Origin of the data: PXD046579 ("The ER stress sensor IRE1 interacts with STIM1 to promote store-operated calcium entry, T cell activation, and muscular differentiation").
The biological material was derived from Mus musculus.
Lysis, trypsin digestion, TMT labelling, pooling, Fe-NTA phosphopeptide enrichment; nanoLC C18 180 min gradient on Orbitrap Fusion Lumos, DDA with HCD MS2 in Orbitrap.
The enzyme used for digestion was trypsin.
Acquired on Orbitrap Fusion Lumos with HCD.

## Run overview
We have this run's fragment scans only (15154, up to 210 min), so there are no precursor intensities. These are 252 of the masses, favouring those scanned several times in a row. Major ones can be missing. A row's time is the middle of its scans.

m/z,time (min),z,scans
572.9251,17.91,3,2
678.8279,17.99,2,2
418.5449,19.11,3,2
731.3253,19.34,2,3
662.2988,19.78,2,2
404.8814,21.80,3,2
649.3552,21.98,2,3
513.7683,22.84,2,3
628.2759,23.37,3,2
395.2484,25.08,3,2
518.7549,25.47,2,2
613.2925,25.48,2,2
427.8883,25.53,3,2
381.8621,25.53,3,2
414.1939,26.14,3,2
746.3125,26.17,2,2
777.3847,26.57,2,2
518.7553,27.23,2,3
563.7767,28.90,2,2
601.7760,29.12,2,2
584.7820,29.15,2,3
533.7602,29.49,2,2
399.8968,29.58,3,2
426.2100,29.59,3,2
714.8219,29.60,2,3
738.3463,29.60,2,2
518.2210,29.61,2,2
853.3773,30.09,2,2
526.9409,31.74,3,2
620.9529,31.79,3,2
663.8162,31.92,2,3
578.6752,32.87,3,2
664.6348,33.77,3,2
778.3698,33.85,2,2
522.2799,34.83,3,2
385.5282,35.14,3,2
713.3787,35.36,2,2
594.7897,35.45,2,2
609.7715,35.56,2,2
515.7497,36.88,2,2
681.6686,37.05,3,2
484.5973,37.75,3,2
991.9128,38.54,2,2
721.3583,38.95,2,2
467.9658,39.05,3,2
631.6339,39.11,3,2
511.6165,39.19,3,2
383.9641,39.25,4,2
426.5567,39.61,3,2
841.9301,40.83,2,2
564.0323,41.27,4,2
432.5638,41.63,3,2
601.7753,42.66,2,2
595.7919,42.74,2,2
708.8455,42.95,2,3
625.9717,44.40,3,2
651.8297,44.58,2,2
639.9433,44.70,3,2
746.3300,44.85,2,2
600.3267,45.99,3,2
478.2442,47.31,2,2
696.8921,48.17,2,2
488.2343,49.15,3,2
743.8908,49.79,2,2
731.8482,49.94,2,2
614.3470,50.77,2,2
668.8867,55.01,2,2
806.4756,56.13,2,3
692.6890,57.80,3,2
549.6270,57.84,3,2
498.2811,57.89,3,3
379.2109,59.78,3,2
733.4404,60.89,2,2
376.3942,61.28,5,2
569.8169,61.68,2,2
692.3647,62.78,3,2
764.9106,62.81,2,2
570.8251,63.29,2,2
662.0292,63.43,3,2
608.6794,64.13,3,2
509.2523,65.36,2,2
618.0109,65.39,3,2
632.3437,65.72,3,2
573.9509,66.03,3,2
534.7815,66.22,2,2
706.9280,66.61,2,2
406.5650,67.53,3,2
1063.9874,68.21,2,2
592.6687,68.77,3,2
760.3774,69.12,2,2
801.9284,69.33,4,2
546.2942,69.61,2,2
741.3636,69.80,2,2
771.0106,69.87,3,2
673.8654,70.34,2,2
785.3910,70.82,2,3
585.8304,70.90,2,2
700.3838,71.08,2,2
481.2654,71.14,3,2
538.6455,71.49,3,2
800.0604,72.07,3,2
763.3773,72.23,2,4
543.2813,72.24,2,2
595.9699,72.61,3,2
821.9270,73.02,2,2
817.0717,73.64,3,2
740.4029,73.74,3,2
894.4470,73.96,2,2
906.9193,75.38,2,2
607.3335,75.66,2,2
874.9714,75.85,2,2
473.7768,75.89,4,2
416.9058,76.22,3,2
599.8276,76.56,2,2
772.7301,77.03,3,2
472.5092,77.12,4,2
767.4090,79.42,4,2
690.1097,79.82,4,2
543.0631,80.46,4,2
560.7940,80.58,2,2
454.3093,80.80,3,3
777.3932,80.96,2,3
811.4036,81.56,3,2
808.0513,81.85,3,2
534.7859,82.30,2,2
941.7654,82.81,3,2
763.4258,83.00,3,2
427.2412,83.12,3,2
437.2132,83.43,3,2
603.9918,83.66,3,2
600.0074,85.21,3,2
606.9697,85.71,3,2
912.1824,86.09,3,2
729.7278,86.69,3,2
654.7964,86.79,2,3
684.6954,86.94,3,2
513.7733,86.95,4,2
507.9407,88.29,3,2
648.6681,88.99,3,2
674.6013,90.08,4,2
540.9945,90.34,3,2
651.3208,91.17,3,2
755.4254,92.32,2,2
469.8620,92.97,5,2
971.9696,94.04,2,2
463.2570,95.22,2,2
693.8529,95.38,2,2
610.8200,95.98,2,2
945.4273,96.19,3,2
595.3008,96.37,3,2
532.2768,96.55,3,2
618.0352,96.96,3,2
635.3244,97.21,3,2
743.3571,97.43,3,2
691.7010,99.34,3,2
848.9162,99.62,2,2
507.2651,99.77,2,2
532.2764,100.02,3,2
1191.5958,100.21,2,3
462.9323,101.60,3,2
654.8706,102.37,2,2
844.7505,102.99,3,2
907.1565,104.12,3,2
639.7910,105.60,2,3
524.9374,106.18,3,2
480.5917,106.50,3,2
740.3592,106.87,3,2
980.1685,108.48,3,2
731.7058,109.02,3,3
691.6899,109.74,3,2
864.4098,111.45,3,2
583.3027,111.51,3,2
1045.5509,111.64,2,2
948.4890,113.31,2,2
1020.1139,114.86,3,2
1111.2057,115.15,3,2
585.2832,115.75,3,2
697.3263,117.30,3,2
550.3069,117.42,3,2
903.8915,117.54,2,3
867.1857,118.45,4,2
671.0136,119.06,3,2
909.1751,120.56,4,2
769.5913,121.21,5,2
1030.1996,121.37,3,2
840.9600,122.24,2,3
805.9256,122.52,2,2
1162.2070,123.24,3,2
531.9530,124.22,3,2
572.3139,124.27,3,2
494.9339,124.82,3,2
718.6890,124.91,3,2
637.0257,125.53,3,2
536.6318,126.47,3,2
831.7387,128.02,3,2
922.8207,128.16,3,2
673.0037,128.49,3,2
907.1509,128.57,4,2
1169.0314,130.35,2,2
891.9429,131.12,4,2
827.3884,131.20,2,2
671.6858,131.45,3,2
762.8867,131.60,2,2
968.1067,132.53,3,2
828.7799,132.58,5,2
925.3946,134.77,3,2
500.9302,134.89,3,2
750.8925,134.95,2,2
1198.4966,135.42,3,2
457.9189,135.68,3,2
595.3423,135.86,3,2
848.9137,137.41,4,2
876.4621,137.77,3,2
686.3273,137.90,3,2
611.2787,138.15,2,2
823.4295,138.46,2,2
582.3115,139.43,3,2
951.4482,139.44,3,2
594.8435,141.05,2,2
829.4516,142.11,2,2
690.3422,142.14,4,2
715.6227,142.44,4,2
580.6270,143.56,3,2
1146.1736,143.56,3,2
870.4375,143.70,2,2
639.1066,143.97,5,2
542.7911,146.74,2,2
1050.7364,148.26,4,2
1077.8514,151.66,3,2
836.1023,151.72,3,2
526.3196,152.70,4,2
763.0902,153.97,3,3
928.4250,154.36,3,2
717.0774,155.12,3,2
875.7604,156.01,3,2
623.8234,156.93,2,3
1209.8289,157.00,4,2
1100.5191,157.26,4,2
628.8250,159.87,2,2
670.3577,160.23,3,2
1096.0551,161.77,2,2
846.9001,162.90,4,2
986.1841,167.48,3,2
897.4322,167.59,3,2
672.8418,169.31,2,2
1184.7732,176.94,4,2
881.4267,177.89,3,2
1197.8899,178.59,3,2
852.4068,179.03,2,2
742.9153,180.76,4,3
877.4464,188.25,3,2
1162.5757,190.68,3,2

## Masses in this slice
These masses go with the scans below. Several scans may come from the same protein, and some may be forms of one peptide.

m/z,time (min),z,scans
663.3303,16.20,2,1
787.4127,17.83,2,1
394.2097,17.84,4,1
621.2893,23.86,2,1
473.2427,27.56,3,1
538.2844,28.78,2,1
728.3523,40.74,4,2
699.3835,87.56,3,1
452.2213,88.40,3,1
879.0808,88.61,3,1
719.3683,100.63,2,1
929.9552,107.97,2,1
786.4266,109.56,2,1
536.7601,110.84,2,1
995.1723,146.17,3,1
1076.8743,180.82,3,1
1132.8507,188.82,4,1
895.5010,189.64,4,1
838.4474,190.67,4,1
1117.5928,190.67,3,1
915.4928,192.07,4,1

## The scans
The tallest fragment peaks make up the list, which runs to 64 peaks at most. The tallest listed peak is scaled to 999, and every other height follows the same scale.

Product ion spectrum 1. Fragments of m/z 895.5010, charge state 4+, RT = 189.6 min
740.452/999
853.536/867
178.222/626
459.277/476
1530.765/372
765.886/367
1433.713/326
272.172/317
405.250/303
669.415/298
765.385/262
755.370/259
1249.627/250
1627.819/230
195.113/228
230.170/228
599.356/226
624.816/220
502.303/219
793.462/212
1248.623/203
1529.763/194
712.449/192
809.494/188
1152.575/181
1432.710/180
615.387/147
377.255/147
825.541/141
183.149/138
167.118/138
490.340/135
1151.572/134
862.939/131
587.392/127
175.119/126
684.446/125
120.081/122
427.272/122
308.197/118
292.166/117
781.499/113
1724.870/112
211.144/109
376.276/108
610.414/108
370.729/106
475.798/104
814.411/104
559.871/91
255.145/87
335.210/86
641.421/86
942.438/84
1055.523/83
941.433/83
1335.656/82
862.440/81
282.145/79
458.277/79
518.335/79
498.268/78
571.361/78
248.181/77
Match: (tmt)-TQPLALPPPPPPPLPLPPPPSPPLADEQPEPR
Confidence: very likely, 90%
From: Choline kinase alpha (Chka, O54804)
Interpreted peaks: [(175.12, "y1 +R"), (272.17, "y2 +P"), (498.27, "y4 +PE"), (755.37, "y6 +EQ"), (941.43, "y8 +AD"), (1151.57, "y10 +PL"), (1248.62, "y11 +P"), (624.82, "y11++"), (1335.66, "y12 +S"), (1432.71, "y13 +P"), (1529.76, "y14 +P"), (765.39, "y14++"), (862.44, "y16++ +PP"), (459.28, "b2 +(tmt)-TQ"), (669.42, "b4 +PL"), (740.45, "b5 +A"), (853.54, "b6 +L"), (255.15, "y2-NH3"), (641.42, "a4"), (825.54, "a6"), (282.15, "PPS internal"), (292.17, "PPP internal"), (308.20, "LPP internal"), (405.25, "LPPP internal"), (502.30, "PPPPL internal"), (518.34, "PPLPL internal"), (599.36, "PPPPPL internal"), (615.39, "PPPLPL internal"), (230.17, "whole tag"), (765.89, "y14++ iso1"), (862.94, "y16++ iso1"), (942.44, "y8 iso1"), (1152.58, "y10 iso1"), (1249.63, "y11 iso1")]

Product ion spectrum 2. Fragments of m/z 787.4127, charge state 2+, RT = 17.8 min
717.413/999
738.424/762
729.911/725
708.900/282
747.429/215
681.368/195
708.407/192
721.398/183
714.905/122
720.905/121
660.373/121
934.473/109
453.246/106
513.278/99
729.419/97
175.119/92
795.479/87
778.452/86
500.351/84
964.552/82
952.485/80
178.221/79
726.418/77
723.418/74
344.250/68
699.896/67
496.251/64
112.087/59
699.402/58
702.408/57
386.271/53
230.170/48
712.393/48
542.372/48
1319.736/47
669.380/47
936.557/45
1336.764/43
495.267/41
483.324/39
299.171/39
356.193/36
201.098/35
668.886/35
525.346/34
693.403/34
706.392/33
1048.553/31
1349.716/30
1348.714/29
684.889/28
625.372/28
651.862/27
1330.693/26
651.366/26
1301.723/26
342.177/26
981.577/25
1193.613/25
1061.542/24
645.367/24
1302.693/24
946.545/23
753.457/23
Match: (tmt)-RRPSS(ph)PAPGPSR
Confidence: likely, 80%
Alternative assignments: (tmt)-RRPS(ph)SPAPGPSR (long shot, 10%)
The site of the modification is ambiguous.
From: Histone H3-like centromeric protein A (Cenpa, O35216)
Interpreted peaks for the first candidate: [(175.12, "y1 +R"), (513.28, "y5"), (681.37, "y7 +PA"), (386.27, "b1 +(tmt)-R"), (542.37, "b2 +R"), (1061.54, "b7"), (342.18, "y3-NH3"), (495.27, "y5-H2O"), (496.25, "y5-NH3"), (934.47, "y10-H3PO4"), (525.35, "b2-NH3"), (795.48, "b5-H3PO4"), (1301.72, "b11-H3PO4"), (651.37, "b11-H3PO4++"), (738.42, "precursor-H3PO4++"), (112.09, "R-NH3 immonium"), (230.17, "whole tag"), (651.86, "b11-H3PO4++ iso1")]

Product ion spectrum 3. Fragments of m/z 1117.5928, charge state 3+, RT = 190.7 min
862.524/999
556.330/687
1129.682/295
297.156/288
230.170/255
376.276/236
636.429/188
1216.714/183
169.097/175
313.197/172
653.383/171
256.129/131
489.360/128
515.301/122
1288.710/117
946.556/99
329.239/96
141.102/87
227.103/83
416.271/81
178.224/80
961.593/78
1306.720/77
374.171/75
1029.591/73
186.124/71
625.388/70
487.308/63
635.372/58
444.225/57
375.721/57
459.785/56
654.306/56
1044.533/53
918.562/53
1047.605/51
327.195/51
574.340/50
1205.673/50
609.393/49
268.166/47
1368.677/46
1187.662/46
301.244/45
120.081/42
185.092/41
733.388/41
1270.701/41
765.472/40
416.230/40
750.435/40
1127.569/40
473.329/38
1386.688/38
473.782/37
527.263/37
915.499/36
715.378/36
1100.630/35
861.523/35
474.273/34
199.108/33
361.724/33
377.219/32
Match: (tmt)-VSAS(ph)PPPVTASTPAQFTSVSPAVPEFLK(tmt)
Confidence: near certain, 99%
From: Myocardin-related transcription factor B (Mrtfb, P59759)
Interpreted peaks: [(376.28, "y1 +K(tmt)"), (489.36, "y2 +L"), (636.43, "y3 +F"), (765.47, "y4 +E"), (862.52, "y5 +P"), (961.59, "y6 +V"), (1129.68, "y8 +PA"), (1216.71, "y9 +S"), (329.24, "b1 +(tmt)-V"), (416.27, "b2 +S"), (487.31, "b3 +A"), (654.31, "b4 +S(ph)"), (1044.53, "b8"), (556.33, "b4-H3PO4"), (653.38, "b5-H3PO4"), (750.44, "b6-H3PO4"), (946.56, "b8-H3PO4"), (1047.61, "b9-H3PO4"), (1127.57, "b9-H2O"), (1205.67, "b11-H3PO4"), (1306.72, "b12-H3PO4"), (1386.69, "b12-H2O"), (301.24, "a1"), (141.10, "PA-CO internal"), (169.10, "PA internal"), (185.09, "SP internal"), (199.11, "TP internal"), (227.10, "PE internal"), (256.13, "SPA internal"), (268.17, "PAV internal"), (297.16, "PAQ internal"), (374.17, "PEF internal"), (444.23, "PAQF internal"), (120.08, "F immonium"), (230.17, "whole tag")]

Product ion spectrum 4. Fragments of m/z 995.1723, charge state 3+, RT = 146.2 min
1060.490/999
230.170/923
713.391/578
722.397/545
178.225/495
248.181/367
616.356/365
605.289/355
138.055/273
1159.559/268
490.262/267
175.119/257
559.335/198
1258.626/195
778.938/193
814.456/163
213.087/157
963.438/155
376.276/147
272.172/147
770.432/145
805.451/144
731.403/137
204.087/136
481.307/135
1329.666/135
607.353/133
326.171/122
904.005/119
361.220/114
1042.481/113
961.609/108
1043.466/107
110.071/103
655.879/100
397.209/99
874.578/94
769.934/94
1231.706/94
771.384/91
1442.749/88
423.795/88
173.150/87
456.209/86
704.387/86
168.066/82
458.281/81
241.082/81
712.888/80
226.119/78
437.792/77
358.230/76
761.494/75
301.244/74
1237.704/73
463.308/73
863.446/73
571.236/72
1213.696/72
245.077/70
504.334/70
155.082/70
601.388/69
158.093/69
Match: (tmt)-SK(tmt)SISSS(ph)NPDLAVVPGSVDDEVSR
Confidence: toss-up, 50%
Alternative assignments: (tmt)-SK(tmt)SISS(ph)SNPDLAVVPGSVDDEVSR (toss-up, 50%)
The site of the modification is ambiguous.
From: Dedicator of cytokinesis protein 6 (Dock6, Q8VDR9)
Interpreted peaks for the first candidate: [(175.12, "y1 +R"), (361.22, "y3 +VS"), (490.26, "y4 +E"), (605.29, "y5 +D"), (963.44, "y9"), (1060.49, "y10 +P"), (1159.56, "y11 +V"), (1258.63, "y12 +V"), (1442.75, "y14 +LA"), (761.49, "b3 +(tmt)-SK(tmt)S"), (874.58, "b4 +I"), (437.79, "b4++"), (961.61, "b5 +S"), (481.31, "b5++"), (771.38, "b10++"), (863.45, "b12++ +LA"), (158.09, "y1-NH3"), (1042.48, "y10-H2O"), (1043.47, "y10-NH3"), (559.34, "b7-H3PO4++"), (1231.71, "b8-H3PO4"), (616.36, "b8-H3PO4++"), (722.40, "b10-H3PO4++"), (778.94, "b11-H3PO4++"), (814.46, "b12-H3PO4++"), (155.08, "PG internal"), (213.09, "PD internal"), (245.08, "DE internal"), (326.17, "PDL internal"), (397.21, "PDLA internal"), (456.21, "PGSVD internal"), (571.24, "PGSVDD internal"), (230.17, "whole tag")]

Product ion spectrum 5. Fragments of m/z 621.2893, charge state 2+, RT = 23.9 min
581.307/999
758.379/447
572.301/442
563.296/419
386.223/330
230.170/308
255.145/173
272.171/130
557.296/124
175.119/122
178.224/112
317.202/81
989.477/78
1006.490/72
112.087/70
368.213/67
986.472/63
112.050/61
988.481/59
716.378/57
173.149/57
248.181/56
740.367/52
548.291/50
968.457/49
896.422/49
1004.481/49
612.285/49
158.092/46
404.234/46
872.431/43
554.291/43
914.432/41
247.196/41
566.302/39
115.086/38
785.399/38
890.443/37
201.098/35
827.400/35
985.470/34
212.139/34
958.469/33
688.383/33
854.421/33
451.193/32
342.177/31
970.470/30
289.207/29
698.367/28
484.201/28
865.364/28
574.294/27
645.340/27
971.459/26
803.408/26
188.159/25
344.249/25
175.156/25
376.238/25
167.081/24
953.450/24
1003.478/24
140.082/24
Match: (tmt)-SS(ph)PSGASSPR
Confidence: very likely, 95%
From: E3 ubiquitin-protein ligase MYCBP2 (Mycbp2, Q7TPH6)
Interpreted peaks: [(175.12, "y1 +R"), (272.17, "y2 +P"), (574.29, "y6"), (758.38, "y8 +PS"), (317.20, "b1 +(tmt)-S"), (484.20, "b2 +S(ph)"), (158.09, "y1-NH3"), (255.15, "y2-NH3"), (342.18, "y3-NH3"), (740.37, "y8-H2O"), (827.40, "y9-H3PO4"), (386.22, "b2-H3PO4"), (698.37, "b6-H3PO4"), (785.40, "b7-H3PO4"), (865.36, "b7-H2O"), (872.43, "b8-H3PO4"), (289.21, "a1"), (572.30, "precursor-H3PO4++"), (612.29, "precursor-H2O++"), (112.09, "R-NH3 immonium"), (230.17, "whole tag")]

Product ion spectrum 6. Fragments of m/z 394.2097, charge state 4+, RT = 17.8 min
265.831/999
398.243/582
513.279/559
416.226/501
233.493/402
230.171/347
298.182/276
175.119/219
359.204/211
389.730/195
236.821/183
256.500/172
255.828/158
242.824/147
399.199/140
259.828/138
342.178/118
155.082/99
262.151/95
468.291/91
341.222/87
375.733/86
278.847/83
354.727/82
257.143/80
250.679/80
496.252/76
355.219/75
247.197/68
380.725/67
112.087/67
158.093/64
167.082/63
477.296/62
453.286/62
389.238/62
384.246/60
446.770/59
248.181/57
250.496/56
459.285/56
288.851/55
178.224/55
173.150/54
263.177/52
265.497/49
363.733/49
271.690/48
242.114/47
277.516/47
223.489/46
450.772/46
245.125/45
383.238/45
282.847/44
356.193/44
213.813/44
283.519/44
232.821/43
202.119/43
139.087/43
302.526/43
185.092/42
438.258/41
Match: (tmt)-RRPSS(ph)PAPGPSR
Confidence: likely, 80%
Alternative assignments: (tmt)-RRPS(ph)SPAPGPSR (long shot, 20%)
The site of the modification is ambiguous.
From: Histone H3-like centromeric protein A (Cenpa, O35216)
Interpreted peaks for the first candidate: [(175.12, "y1 +R"), (262.15, "y2 +S"), (359.20, "y3 +P"), (416.23, "y4 +G"), (513.28, "y5 +P"), (257.14, "y5++"), (271.69, "b2++ +(tmt)-RR"), (213.81, "b3+++ +P"), (363.73, "b4++ +S"), (242.82, "b4+++"), (158.09, "y1-NH3"), (245.13, "y2-NH3"), (342.18, "y3-NH3"), (399.20, "y4-NH3"), (496.25, "y5-NH3"), (263.18, "b2-NH3++"), (354.73, "b4-H2O++"), (355.22, "b4-NH3++"), (398.24, "b5-H3PO4++"), (446.77, "b6-H3PO4++"), (242.11, "GPS internal"), (112.09, "R-NH3 immonium"), (230.17, "whole tag")]

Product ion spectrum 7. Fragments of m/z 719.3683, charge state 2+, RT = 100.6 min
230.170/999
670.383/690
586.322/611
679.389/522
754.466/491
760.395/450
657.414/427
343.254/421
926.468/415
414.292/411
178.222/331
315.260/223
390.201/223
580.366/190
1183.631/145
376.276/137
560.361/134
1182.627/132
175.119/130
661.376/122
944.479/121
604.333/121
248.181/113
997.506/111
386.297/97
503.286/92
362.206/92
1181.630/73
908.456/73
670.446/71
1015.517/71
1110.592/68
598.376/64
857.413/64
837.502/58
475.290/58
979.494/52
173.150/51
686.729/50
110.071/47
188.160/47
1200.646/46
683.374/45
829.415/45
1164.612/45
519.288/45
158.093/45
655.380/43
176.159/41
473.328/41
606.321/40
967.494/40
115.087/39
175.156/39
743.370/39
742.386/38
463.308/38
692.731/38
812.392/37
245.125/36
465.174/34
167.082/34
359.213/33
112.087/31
Match: (tmt)-LAPS(ph)PGSGSLSR
Confidence: near certain, 99%
From: Zinc finger protein 516 (Znf516, Q7TSH3)
Interpreted peaks: [(175.12, "y1 +R"), (519.29, "y5"), (606.32, "y6 +S"), (760.40, "y8 +PG"), (343.25, "b1 +(tmt)-L"), (414.29, "b2 +A"), (158.09, "y1-NH3"), (245.13, "y2-NH3"), (742.39, "y8-H2O"), (743.37, "y8-NH3"), (829.42, "y9-H3PO4"), (926.47, "y10-H3PO4"), (997.51, "y11-H3PO4"), (580.37, "b4-H3PO4"), (315.26, "a1"), (386.30, "a2"), (670.38, "precursor-H3PO4++"), (112.09, "R-NH3 immonium"), (230.17, "whole tag")]

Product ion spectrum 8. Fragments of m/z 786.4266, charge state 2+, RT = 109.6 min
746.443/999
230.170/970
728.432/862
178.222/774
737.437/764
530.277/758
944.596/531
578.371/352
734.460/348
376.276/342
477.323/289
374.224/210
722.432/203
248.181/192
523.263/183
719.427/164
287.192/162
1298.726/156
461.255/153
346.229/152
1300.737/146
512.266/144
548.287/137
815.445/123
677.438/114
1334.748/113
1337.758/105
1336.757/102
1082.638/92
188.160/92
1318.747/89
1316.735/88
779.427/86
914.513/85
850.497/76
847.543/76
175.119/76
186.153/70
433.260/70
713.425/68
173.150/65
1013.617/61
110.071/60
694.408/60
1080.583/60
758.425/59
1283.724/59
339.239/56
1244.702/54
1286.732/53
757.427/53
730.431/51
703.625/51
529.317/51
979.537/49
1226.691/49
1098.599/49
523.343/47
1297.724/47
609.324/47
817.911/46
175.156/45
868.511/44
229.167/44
Match: (tmt)-GSSS(ph)PLGVTTK(tmt)
Confidence: near certain, 99%
From: Zinc finger protein 516 (Znf516, Q7TSH3)
Interpreted peaks: [(376.28, "y1 +K(tmt)"), (477.32, "y2 +T"), (578.37, "y3 +T"), (677.44, "y4 +V"), (734.46, "y5 +G"), (847.54, "y6 +L"), (944.60, "y7 +P"), (287.19, "b1 +(tmt)-G"), (374.22, "b2 +S"), (461.26, "b3 +S"), (1013.62, "y8-H3PO4"), (530.28, "b4-H3PO4"), (1098.60, "b10-H3PO4"), (346.23, "a2"), (433.26, "a3"), (737.44, "precursor-H3PO4++"), (230.17, "whole tag")]

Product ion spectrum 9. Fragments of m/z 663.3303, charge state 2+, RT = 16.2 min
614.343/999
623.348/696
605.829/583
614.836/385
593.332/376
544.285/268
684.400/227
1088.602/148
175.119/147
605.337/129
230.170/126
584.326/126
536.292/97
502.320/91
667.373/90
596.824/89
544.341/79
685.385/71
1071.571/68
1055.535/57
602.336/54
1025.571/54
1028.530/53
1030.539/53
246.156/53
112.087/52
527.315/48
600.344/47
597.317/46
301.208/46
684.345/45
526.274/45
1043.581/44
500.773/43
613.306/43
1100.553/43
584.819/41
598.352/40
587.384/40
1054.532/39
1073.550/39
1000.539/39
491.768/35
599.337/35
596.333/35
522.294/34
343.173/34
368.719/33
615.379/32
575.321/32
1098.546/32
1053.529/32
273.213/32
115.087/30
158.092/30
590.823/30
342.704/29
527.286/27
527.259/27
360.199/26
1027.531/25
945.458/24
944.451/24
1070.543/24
Match: (tmt)-ASRAS(ph)PSNAR
Confidence: near certain, 99%
From: Chromodomain Y-like protein (Cdyl, Q9WTK2)
Interpreted peaks: [(175.12, "y1 +R"), (246.16, "y2 +A"), (360.20, "y3 +N"), (544.29, "y5 +PS"), (301.21, "b1 +(tmt)-A"), (544.34, "b3 +SR"), (615.38, "b4 +A"), (158.09, "y1-NH3"), (343.17, "y3-NH3"), (526.27, "y5-H2O"), (527.26, "y5-NH3"), (613.31, "y6-H3PO4"), (684.35, "y7-H3PO4"), (527.32, "b3-NH3"), (598.35, "b4-NH3"), (684.40, "b5-H3PO4"), (342.70, "b5-H3PO4++"), (491.77, "b8-H3PO4++"), (527.29, "b9-H3PO4++"), (273.21, "a1"), (587.38, "a4"), (614.34, "precursor-H3PO4++"), (112.09, "R-NH3 immonium"), (230.17, "whole tag")]

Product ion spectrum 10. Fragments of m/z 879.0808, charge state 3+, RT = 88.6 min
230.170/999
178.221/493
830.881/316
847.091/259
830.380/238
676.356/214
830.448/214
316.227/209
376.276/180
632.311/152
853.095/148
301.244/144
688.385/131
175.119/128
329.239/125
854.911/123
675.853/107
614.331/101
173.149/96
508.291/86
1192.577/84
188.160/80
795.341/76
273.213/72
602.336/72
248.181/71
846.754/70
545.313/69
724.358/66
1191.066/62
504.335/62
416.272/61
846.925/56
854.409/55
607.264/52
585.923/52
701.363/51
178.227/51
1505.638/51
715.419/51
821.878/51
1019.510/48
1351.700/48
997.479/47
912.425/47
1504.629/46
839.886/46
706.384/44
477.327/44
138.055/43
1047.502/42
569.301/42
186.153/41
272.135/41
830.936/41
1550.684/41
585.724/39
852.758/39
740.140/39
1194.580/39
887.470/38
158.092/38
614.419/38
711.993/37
Match: (tmt)-VSEGLDGC(cam)AS(ph)PTK(tmt)STSAC(cam)NR
Confidence: near certain, 98%
From: Zinc finger protein 516 (Znf516, Q7TSH3)
Interpreted peaks: [(175.12, "y1 +R"), (607.26, "y5"), (795.34, "y7 +ST"), (675.85, "y10++ +PTK(tmt)"), (329.24, "b1 +(tmt)-V"), (416.27, "b2 +S"), (545.31, "b3 +E"), (602.34, "b4 +G"), (715.42, "b5 +L"), (830.45, "b6 +D"), (887.47, "b7 +G"), (1047.50, "b8 +C(cam)"), (158.09, "y1-NH3"), (272.14, "y2-NH3"), (854.41, "y14-H3PO4++"), (301.24, "a1"), (1019.51, "a8"), (230.17, "whole tag")]

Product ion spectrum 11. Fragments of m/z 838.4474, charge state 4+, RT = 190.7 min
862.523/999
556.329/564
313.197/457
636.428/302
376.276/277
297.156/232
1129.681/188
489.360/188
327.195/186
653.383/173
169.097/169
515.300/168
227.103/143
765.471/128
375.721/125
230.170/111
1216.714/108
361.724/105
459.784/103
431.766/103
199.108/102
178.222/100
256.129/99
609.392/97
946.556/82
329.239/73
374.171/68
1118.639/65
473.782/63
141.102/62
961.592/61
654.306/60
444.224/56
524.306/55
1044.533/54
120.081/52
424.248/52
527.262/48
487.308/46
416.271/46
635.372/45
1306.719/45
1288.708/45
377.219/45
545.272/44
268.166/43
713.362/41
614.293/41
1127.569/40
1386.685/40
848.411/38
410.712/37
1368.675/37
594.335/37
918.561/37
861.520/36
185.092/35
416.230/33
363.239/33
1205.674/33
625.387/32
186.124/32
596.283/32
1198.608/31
The same neutral mass as scan 3, at another charge and at about the same time. Recurring here: that scan's y1, y2, y3, y4, y5, y6, y8 and y9.
Match: (tmt)-VSAS(ph)PPPVTASTPAQFTSVSPAVPEFLK(tmt)
Confidence: near certain, 99%
From: Myocardin-related transcription factor B (Mrtfb, P59759)
Interpreted peaks: [(376.28, "y1 +K(tmt)"), (489.36, "y2 +L"), (636.43, "y3 +F"), (765.47, "y4 +E"), (862.52, "y5 +P"), (431.77, "y5++"), (961.59, "y6 +V"), (1129.68, "y8 +PA"), (1216.71, "y9 +S"), (329.24, "b1 +(tmt)-V"), (416.27, "b2 +S"), (487.31, "b3 +A"), (654.31, "b4 +S(ph)"), (848.41, "b6 +PP"), (1044.53, "b8 +PV"), (556.33, "b4-H3PO4"), (653.38, "b5-H3PO4"), (946.56, "b8-H3PO4"), (1127.57, "b9-H2O"), (1118.64, "b10-H3PO4"), (1198.61, "b10-H2O"), (1205.67, "b11-H3PO4"), (1306.72, "b12-H3PO4"), (1386.69, "b12-H2O"), (141.10, "PA-CO internal"), (169.10, "PA internal"), (185.09, "SP internal"), (199.11, "TP internal"), (227.10, "PE internal"), (256.13, "SPA internal"), (268.17, "PAV internal"), (297.16, "PAQ internal"), (374.17, "PEF internal"), (444.22, "PAQF internal"), (545.27, "PAQFT internal"), (120.08, "F immonium"), (230.17, "whole tag")]

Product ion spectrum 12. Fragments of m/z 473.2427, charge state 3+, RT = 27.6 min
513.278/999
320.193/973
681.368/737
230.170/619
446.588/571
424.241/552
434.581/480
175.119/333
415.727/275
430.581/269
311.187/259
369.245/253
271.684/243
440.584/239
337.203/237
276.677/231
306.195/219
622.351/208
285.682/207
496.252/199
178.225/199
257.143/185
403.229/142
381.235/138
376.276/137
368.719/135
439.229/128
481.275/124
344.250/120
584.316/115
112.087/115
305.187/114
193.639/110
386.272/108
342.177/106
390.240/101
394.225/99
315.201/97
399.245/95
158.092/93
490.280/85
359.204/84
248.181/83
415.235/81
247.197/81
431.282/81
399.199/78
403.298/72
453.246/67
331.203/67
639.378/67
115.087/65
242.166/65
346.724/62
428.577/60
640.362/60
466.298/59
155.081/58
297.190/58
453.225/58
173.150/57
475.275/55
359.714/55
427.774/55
Match: (tmt)-RPSS(ph)PAPGPSR
Confidence: likely, 80%
Alternative assignments: (tmt)-RPS(ph)SPAPGPSR (long shot, 15%)
The site of the modification is ambiguous.
From: Histone H3-like centromeric protein A (Cenpa, O35216)
Interpreted peaks for the first candidate: [(175.12, "y1 +R"), (359.20, "y3 +PS"), (513.28, "y5 +PG"), (257.14, "y5++"), (584.32, "y6 +A"), (681.37, "y7 +P"), (386.27, "b1 +(tmt)-R"), (193.64, "b1++"), (242.17, "b2++ +P"), (285.68, "b3++ +S"), (453.23, "b6++ +S(ph)PA"), (158.09, "y1-NH3"), (342.18, "y3-NH3"), (399.20, "y4-NH3"), (496.25, "y5-NH3"), (466.30, "b2-NH3"), (276.68, "b3-H2O++"), (639.38, "b4-H3PO4"), (320.19, "b4-H3PO4++"), (368.72, "b5-H3PO4++"), (481.28, "b8-H3PO4++"), (440.58, "precursor-H3PO4+++"), (155.08, "PG internal"), (112.09, "R-NH3 immonium"), (230.17, "whole tag")]

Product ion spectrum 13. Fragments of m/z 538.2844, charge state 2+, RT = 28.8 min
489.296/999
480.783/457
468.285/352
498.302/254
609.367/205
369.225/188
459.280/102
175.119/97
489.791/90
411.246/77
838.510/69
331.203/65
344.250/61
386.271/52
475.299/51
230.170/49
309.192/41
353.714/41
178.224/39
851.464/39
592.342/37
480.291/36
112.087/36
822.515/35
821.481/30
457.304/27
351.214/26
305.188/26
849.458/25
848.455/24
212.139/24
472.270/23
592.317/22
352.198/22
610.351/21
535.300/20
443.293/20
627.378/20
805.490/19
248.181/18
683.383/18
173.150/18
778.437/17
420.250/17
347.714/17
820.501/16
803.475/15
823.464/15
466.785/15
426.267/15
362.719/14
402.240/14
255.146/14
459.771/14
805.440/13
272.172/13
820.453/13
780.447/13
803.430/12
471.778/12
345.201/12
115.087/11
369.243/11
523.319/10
Match: (tmt)-RGPS(ph)PPR
Confidence: near certain, 99%
From: Zinc finger protein 516 (Znf516, Q7TSH3) (or a close relative)
Interpreted peaks: [(175.12, "y1 +R"), (272.17, "y2 +P"), (369.23, "y3 +P"), (386.27, "b1 +(tmt)-R"), (443.29, "b2 +G"), (255.15, "y2-NH3"), (351.21, "y3-H2O"), (352.20, "y3-NH3"), (535.30, "y5-H3PO4"), (592.32, "y6-H3PO4"), (426.27, "b2-NH3"), (523.32, "b3-NH3"), (609.37, "b4-H3PO4"), (305.19, "b4-H3PO4++"), (353.71, "b5-H3PO4++"), (803.48, "b6-H3PO4"), (402.24, "b6-H3PO4++"), (489.30, "precursor-H3PO4++"), (112.09, "R-NH3 immonium"), (230.17, "whole tag")]

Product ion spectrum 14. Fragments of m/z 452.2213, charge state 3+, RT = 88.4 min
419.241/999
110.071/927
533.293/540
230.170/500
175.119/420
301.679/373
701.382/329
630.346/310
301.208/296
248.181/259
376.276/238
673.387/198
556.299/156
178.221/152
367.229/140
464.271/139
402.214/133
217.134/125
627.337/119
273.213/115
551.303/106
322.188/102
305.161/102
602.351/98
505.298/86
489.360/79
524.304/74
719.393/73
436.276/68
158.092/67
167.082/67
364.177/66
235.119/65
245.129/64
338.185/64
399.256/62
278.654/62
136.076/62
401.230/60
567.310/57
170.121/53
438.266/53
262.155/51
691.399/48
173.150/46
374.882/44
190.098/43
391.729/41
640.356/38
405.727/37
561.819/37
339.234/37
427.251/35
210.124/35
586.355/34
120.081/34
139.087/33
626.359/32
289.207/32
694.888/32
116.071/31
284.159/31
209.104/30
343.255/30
Match: (tmt)-AYS(ph)PAHPFR
Confidence: near certain, 99%
From: E3 ubiquitin-protein ligase ZNRF3 (Znrf3, Q5SSZ7)
Interpreted peaks: [(175.12, "y1 +R"), (322.19, "y2 +F"), (419.24, "y3 +P"), (210.12, "y3++"), (556.30, "y4 +H"), (278.65, "y4++"), (627.34, "y5 +A"), (301.21, "b1 +(tmt)-A"), (464.27, "b2 +Y"), (158.09, "y1-NH3"), (305.16, "y2-NH3"), (401.23, "y3-H2O"), (402.21, "y3-NH3"), (533.29, "b3-H3PO4"), (630.35, "b4-H3PO4"), (701.38, "b5-H3PO4"), (273.21, "a1"), (436.28, "a2"), (209.10, "AH internal"), (217.13, "PF-CO internal"), (235.12, "HP internal"), (245.13, "PF internal"), (110.07, "H immonium"), (120.08, "F immonium"), (136.08, "Y immonium"), (230.17, "whole tag")]

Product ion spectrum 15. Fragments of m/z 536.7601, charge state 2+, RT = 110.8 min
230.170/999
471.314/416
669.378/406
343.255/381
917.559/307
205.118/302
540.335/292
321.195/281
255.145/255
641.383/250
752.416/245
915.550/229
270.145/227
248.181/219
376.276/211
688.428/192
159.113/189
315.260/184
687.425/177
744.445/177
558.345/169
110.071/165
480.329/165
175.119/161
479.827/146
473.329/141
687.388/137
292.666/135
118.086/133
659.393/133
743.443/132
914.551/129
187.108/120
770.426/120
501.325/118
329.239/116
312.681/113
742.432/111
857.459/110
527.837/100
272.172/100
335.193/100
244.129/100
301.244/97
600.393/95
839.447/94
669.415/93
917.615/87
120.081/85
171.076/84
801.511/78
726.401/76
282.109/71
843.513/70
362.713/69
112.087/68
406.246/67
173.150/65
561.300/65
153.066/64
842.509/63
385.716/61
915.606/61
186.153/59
Match: (tmt)-LQSET(ph)SV
Confidence: very likely, 85%
Alternative assignments: (tmt)-LQSETS(ph)V (long shot, 10%)
The site of the modification is ambiguous.
From: Vasoactive intestinal polypeptide receptor 2 (Vipr2, P41588) (or a close relative)
Interpreted peaks for the first candidate: [(118.09, "y1 +V"), (205.12, "y2 +S"), (343.26, "b1 +(tmt)-L"), (471.31, "b2 +Q"), (558.35, "b3 +S"), (687.39, "b4 +E"), (187.11, "y2-H2O"), (540.34, "b3-H2O"), (669.38, "b4-H2O"), (770.43, "b5-H3PO4"), (857.46, "b6-H3PO4"), (315.26, "a1"), (659.39, "a4"), (230.17, "whole tag")]
Probable co-eluting peptide: (tmt)-VATVSLPR/2 at m/z 536.34, with y1 175.12, y2 272.17, b3 501.33, b4 600.39, b5 687.43, y7 743.44

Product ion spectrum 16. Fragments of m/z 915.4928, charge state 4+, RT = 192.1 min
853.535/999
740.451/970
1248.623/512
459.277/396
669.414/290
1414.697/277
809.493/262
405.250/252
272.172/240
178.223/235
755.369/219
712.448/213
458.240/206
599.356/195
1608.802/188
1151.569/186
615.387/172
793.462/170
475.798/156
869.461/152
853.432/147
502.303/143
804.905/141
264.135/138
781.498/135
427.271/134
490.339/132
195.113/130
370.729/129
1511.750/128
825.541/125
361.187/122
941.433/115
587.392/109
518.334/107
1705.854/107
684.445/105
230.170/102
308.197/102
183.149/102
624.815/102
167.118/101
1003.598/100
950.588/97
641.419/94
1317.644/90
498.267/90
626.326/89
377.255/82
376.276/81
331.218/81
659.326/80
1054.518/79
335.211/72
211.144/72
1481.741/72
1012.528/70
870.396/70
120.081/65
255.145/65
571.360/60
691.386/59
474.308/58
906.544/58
Against scan 1, this peptide measures about 79.97 Da heavier. Recurring here: that scan's b6, y2, y4, y6, y8, y10, y11 and y11++.
Match: (tmt)-TQPLALPPPPPPPLPLPPPPS(ph)PPLADEQPEPR
Confidence: near certain, 99%
From: Choline kinase alpha (Chka, O54804)
Interpreted peaks: [(272.17, "y2 +PR"), (498.27, "y4 +PE"), (626.33, "y5 +Q"), (755.37, "y6 +E"), (870.40, "y7 +D"), (941.43, "y8 +A"), (1054.52, "y9 +L"), (1151.57, "y10 +P"), (1248.62, "y11 +P"), (624.82, "y11++"), (331.22, "b1 +(tmt)-T"), (459.28, "b2 +Q"), (669.41, "b4 +PL"), (740.45, "b5 +A"), (853.54, "b6 +L"), (950.59, "b7 +P"), (255.15, "y2-NH3"), (1317.64, "y12-H3PO4"), (659.33, "y12-H3PO4++"), (1414.70, "y13-H3PO4"), (1511.75, "y14-H3PO4"), (1608.80, "y15-H3PO4"), (804.91, "y15-H3PO4++"), (1705.85, "y16-H3PO4"), (853.43, "y16-H3PO4++"), (641.42, "a4"), (825.54, "a6"), (167.12, "PP-CO internal"), (183.15, "PL-CO internal"), (195.11, "PP internal"), (211.14, "PL internal"), (308.20, "LPP internal"), (405.25, "LPPP internal"), (502.30, "PPPPL internal"), (518.33, "PPLPL internal"), (599.36, "PPPPPL internal"), (615.39, "PPPLPL internal"), (230.17, "whole tag")]

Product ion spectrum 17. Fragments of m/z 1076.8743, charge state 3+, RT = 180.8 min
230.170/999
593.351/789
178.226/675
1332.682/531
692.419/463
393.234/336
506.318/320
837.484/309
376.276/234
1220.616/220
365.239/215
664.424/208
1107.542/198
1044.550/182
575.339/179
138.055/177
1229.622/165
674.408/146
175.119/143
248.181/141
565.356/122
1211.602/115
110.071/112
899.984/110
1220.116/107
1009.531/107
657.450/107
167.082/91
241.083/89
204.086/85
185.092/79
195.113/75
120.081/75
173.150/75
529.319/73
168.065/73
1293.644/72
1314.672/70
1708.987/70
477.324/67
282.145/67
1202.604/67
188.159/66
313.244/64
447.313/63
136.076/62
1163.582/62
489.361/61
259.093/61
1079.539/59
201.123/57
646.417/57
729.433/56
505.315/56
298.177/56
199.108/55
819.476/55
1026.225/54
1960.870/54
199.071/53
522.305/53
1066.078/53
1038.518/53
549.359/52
Match: (tmt)-YLSVPPSPSISESRS(ph)PPEGDTTLFLSR
Confidence: likely, 65%
Alternative assignments: (tmt)-YLSVPPS(ph)PSISESRSPPEGDTTLFLSR (long shot, 10%); (tmt)-YLSVPPSPS(ph)ISESRSPPEGDTTLFLSR (long shot, 5%)
The site of the modification is ambiguous.
From: Death-inducer obliterator 1 (Dido1, Q8C9B9), if the peptide is right
Interpreted peaks for the first candidate: [(175.12, "y1 +R"), (522.31, "y4 +FLS"), (837.48, "y7 +TTL"), (1009.53, "y9 +GD"), (1332.68, "y12 +PPE"), (393.23, "b1 +(tmt)-Y"), (506.32, "b2 +L"), (593.35, "b3 +S"), (692.42, "b4 +V"), (819.48, "y7-H2O"), (1314.67, "y12-H2O"), (1079.54, "y20-H3PO4++"), (1220.12, "y23-H3PO4++"), (575.34, "b3-H2O"), (674.41, "b4-H2O"), (899.98, "b15-H3PO4++"), (365.24, "a1"), (565.36, "a3"), (664.42, "a4"), (167.08, "PS-H2O internal"), (185.09, "PS internal"), (195.11, "PP internal"), (201.12, "LS internal"), (282.15, "PPS internal"), (298.18, "PSI internal"), (120.08, "F immonium"), (136.08, "Y immonium"), (230.17, "whole tag"), (1220.62, "y23-H3PO4++ iso1")]

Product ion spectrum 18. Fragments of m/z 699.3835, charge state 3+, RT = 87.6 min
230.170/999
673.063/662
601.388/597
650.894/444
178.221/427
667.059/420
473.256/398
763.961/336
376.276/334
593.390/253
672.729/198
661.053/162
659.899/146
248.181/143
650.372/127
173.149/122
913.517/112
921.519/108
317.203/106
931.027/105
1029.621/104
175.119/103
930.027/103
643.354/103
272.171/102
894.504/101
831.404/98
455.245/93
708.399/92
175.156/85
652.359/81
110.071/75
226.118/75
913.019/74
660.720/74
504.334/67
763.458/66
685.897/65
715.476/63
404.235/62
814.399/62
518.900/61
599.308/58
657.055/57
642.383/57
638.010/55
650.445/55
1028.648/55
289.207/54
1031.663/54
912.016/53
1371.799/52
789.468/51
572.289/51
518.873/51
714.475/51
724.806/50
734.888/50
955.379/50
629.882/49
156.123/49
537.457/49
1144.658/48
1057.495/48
Match: (tmt)-SSS(ph)PQDK(tmt)NLPQK(tmt)
Confidence: near certain, 98%
From: E3 ubiquitin-protein ligase MYCBP2 (Mycbp2, Q7TPH6)
Interpreted peaks: [(376.28, "y1 +K(tmt)"), (504.33, "y2 +Q"), (601.39, "y3 +P"), (714.48, "y4 +L"), (593.39, "y6++ +K(tmt)N"), (763.46, "y9++ +PQD"), (317.20, "b1 +(tmt)-S"), (404.24, "b2 +S"), (473.26, "b3-H3PO4"), (289.21, "a1"), (230.17, "whole tag")]

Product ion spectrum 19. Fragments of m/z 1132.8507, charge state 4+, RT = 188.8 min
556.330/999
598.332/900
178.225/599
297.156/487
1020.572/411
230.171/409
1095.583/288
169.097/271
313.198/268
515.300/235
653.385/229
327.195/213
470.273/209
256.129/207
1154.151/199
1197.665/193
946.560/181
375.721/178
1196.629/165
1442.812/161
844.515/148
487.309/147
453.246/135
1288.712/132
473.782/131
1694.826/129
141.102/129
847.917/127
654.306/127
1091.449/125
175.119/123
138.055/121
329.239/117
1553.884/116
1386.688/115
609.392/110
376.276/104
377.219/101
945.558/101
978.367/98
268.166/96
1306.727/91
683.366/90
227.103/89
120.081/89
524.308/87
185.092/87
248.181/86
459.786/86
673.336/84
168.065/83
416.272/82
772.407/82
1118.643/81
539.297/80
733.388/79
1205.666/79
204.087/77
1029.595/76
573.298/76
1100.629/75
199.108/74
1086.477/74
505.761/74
Against scan 11, the neutral mass is about 1177.61 Da heavier. Recurring here: scan 11's b1, b2, b3 and b4. Moved by the same mass, divided by the ion's charge: that scan's y1 to 1553.88 (y12 here), y5++ to 1020.57 (y16++ here).
Match: (tmt)-VSAS(ph)PPPVTASTPAQFTSVSPAVPEFLK(tmt)TPLTADQPPTR
Confidence: near certain, 99%
From: Myocardin-related transcription factor B (Mrtfb, P59759)
Interpreted peaks: [(175.12, "y1 +R"), (470.27, "y4 +PPT"), (598.33, "y5 +Q"), (1095.58, "y10"), (1196.63, "y11 +T"), (1553.88, "y12 +K(tmt)"), (556.33, "y13+++ +L"), (1020.57, "y16++ +PEF"), (1154.15, "y19++ +PAV"), (1197.67, "y20++ +S"), (329.24, "b1 +(tmt)-V"), (416.27, "b2 +S"), (487.31, "b3 +A"), (654.31, "b4 +S(ph)"), (453.25, "y4-NH3"), (653.39, "b5-H3PO4"), (946.56, "b8-H3PO4"), (1118.64, "b10-H3PO4"), (1205.67, "b11-H3PO4"), (1306.73, "b12-H3PO4"), (1386.69, "b12-H2O"), (141.10, "PA-CO internal"), (169.10, "PA internal"), (185.09, "SP internal"), (199.11, "TP internal"), (227.10, "PE internal"), (256.13, "SPA internal"), (268.17, "PAV internal"), (297.16, "PAQ internal"), (844.52, "PEFLK(tmt) internal"), (945.56, "PEFLK(tmt)T internal"), (120.08, "F immonium"), (230.17, "whole tag")]

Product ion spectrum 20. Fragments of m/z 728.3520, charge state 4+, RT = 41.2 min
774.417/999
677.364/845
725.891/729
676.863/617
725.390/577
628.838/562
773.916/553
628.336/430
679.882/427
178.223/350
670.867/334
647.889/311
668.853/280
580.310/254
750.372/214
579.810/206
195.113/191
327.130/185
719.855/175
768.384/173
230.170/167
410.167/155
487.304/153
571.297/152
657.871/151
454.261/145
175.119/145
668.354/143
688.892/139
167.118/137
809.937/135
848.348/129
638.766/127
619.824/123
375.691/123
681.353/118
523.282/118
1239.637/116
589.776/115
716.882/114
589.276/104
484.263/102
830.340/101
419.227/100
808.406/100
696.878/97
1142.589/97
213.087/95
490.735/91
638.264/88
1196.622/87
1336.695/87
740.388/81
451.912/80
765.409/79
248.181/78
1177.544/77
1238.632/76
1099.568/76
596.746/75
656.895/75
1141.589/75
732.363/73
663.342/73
Match: (tmt)-SHS(ph)GTSPDNTAPPPPPPRPQPSHSR
Confidence: toss-up, 55%
Alternative assignments: (tmt)-SHSGTS(ph)PDNTAPPPPPPRPQPSHSR (long shot, 30%); (tmt)-S(ph)HSGTSPDNTAPPPPPPRPQPSHSR (long shot, 10%); (tmt)-SHSGT(ph)SPDNTAPPPPPPRPQPSHSR (long shot, 5%)
The site of the modification is ambiguous.
From: RalBP1-associated Eps domain-containing protein 1 (Reps1, O54916)
Interpreted peaks for the first candidate: [(175.12, "y1 +R"), (808.41, "y7"), (579.81, "y10++ +PPR"), (628.34, "y11++ +P"), (419.23, "y11+++"), (676.86, "y12++ +P"), (725.39, "y13++ +P"), (773.92, "y14++ +P"), (454.26, "b2 +(tmt)-SH"), (596.75, "b9++"), (1141.59, "y10-NH3"), (571.30, "y10-NH3++"), (1238.63, "y11-NH3"), (619.82, "y11-NH3++"), (668.35, "y12-NH3++"), (716.88, "y13-NH3++"), (765.41, "y14-NH3++"), (523.28, "b3-H3PO4"), (580.31, "b4-H3PO4"), (681.35, "b5-H3PO4"), (768.38, "b6-H3PO4"), (848.35, "b6-H2O"), (490.74, "b8-H3PO4++"), (638.26, "b10-H2O++"), (327.13, "PDN internal"), (230.17, "whole tag"), (628.84, "y11++ iso1"), (638.77, "b10-H2O++ iso1"), (677.36, "y12++ iso1"), (725.89, "y13++ iso1"), (774.42, "y14++ iso1"), (1142.59, "y10-NH3 iso1"), (1239.64, "y11-NH3 iso1")]

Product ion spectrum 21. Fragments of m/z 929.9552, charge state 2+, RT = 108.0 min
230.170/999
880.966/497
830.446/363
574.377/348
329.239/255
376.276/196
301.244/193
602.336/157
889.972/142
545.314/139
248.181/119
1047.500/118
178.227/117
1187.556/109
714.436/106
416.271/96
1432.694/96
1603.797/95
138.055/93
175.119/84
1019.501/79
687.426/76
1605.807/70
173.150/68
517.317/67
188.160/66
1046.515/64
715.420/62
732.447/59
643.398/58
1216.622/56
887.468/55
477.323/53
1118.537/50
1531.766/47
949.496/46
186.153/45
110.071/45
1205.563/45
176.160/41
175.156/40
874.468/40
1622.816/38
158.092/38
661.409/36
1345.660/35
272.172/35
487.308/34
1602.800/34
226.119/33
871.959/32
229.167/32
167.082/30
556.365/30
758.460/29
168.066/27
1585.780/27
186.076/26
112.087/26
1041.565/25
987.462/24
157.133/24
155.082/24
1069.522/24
Relative to scan 10, the neutral mass is about 776.32 Da lighter. Shared peaks include that scan's b1, b2, b3, b4, b5, b6, b7 and b8.
Match: (tmt)-VSEGLDGC(cam)AS(ph)PTK(tmt)
Confidence: near certain, 99%
From: Zinc finger protein 516 (Znf516, Q7TSH3)
Interpreted peaks: [(376.28, "y1 +K(tmt)"), (477.32, "y2 +T"), (574.38, "y3 +P"), (329.24, "b1 +(tmt)-V"), (416.27, "b2 +S"), (545.31, "b3 +E"), (602.34, "b4 +G"), (715.42, "b5 +L"), (830.45, "b6 +D"), (887.47, "b7 +G"), (1047.50, "b8 +C(cam)"), (1118.54, "b9 +A"), (556.37, "y3-H2O"), (643.40, "y4-H3PO4"), (714.44, "y5-H3PO4"), (874.47, "y6-H3PO4"), (1046.52, "y8-H3PO4"), (1216.62, "y10-H3PO4"), (1345.66, "y11-H3PO4"), (1432.69, "y12-H3PO4"), (1187.56, "b10-H3PO4"), (301.24, "a1"), (517.32, "a3"), (687.43, "a5"), (1019.50, "a8"), (880.97, "precursor-H3PO4++"), (230.17, "whole tag")]

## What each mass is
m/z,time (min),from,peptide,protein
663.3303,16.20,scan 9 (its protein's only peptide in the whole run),(tmt)-ASRAS(ph)PSNAR,Cdyl (rests on one peptide)
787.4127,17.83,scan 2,(tmt)-RRPSS(ph)PAPGPSR (site uncertain),Cenpa
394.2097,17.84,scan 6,(tmt)-RRPSS(ph)PAPGPSR (site uncertain),Cenpa
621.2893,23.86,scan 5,(tmt)-SS(ph)PSGASSPR,Mycbp2
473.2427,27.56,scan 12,(tmt)-RPSS(ph)PAPGPSR (site uncertain),Cenpa
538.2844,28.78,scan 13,(tmt)-RGPS(ph)PPR,Znf516 (or a close relative)
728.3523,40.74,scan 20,(tmt)-SHS(ph)GTSPDNTAPPPPPPRPQPSHSR (site uncertain),Reps1
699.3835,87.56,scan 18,(tmt)-SSS(ph)PQDK(tmt)NLPQK(tmt),Mycbp2
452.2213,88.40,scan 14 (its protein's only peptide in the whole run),(tmt)-AYS(ph)PAHPFR,Znrf3 (rests on one peptide)
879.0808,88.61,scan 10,(tmt)-VSEGLDGC(cam)AS(ph)PTK(tmt)STSAC(cam)NR,Znf516
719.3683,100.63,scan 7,(tmt)-LAPS(ph)PGSGSLSR,Znf516
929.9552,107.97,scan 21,(tmt)-VSEGLDGC(cam)AS(ph)PTK(tmt),Znf516
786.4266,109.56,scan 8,(tmt)-GSSS(ph)PLGVTTK(tmt),Znf516
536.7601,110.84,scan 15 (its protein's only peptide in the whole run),(tmt)-LQSET(ph)SV (site uncertain),Vipr2 (or a close relative) (rests on one peptide)
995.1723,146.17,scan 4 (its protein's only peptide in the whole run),(tmt)-SK(tmt)SISSS(ph)NPDLAVVPGSVDDEVSR (site uncertain),Dock6 (rests on one peptide)
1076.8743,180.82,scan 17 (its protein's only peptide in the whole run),(tmt)-YLSVPPSPSISESRS(ph)PPEGDTTLFLSR (uncertain),"Dido1, if the peptide is right (rests on one peptide)"
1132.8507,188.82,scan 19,(tmt)-VSAS(ph)PPPVTASTPAQFTSVSPAVPEFLK(tmt)TPLTADQPPTR,Mrtfb
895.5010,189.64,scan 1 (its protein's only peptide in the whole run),(tmt)-TQPLALPPPPPPPLPLPPPPSPPLADEQPEPR,Chka (rests on one peptide)
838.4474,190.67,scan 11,(tmt)-VSAS(ph)PPPVTASTPAQFTSVSPAVPEFLK(tmt),Mrtfb
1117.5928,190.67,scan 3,(tmt)-VSAS(ph)PPPVTASTPAQFTSVSPAVPEFLK(tmt),Mrtfb
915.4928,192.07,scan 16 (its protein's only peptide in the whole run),(tmt)-TQPLALPPPPPPPLPLPPPPS(ph)PPLADEQPEPR,Chka (rests on one peptide)

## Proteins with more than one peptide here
- Scans 2, 6 and 12: 2 peptides of Histone H3-like centromeric protein A (Cenpa, O35216). These scans cover residues 12-23 of its 134 residues.
- Scans 3, 11 and 19: 2 peptides of Myocardin-related transcription factor B (Mrtfb, P59759). These scans cover residues 206-244 of its 1080 residues.
- Scans 5 and 18: 2 peptides of E3 ubiquitin-protein ligase MYCBP2 (Mycbp2, Q7TPH6). These scans cover residues 2904-2925 of its 4749 residues.
- Scans 7, 8, 10, 13 and 21: 5 peptides of Zinc finger protein 516 (Znf516, Q7TSH3). These scans cover residues 13-19, 107-126, 842-852 and 909-920 of its 1157 residues. 1 of the peptides could also come from a close relative.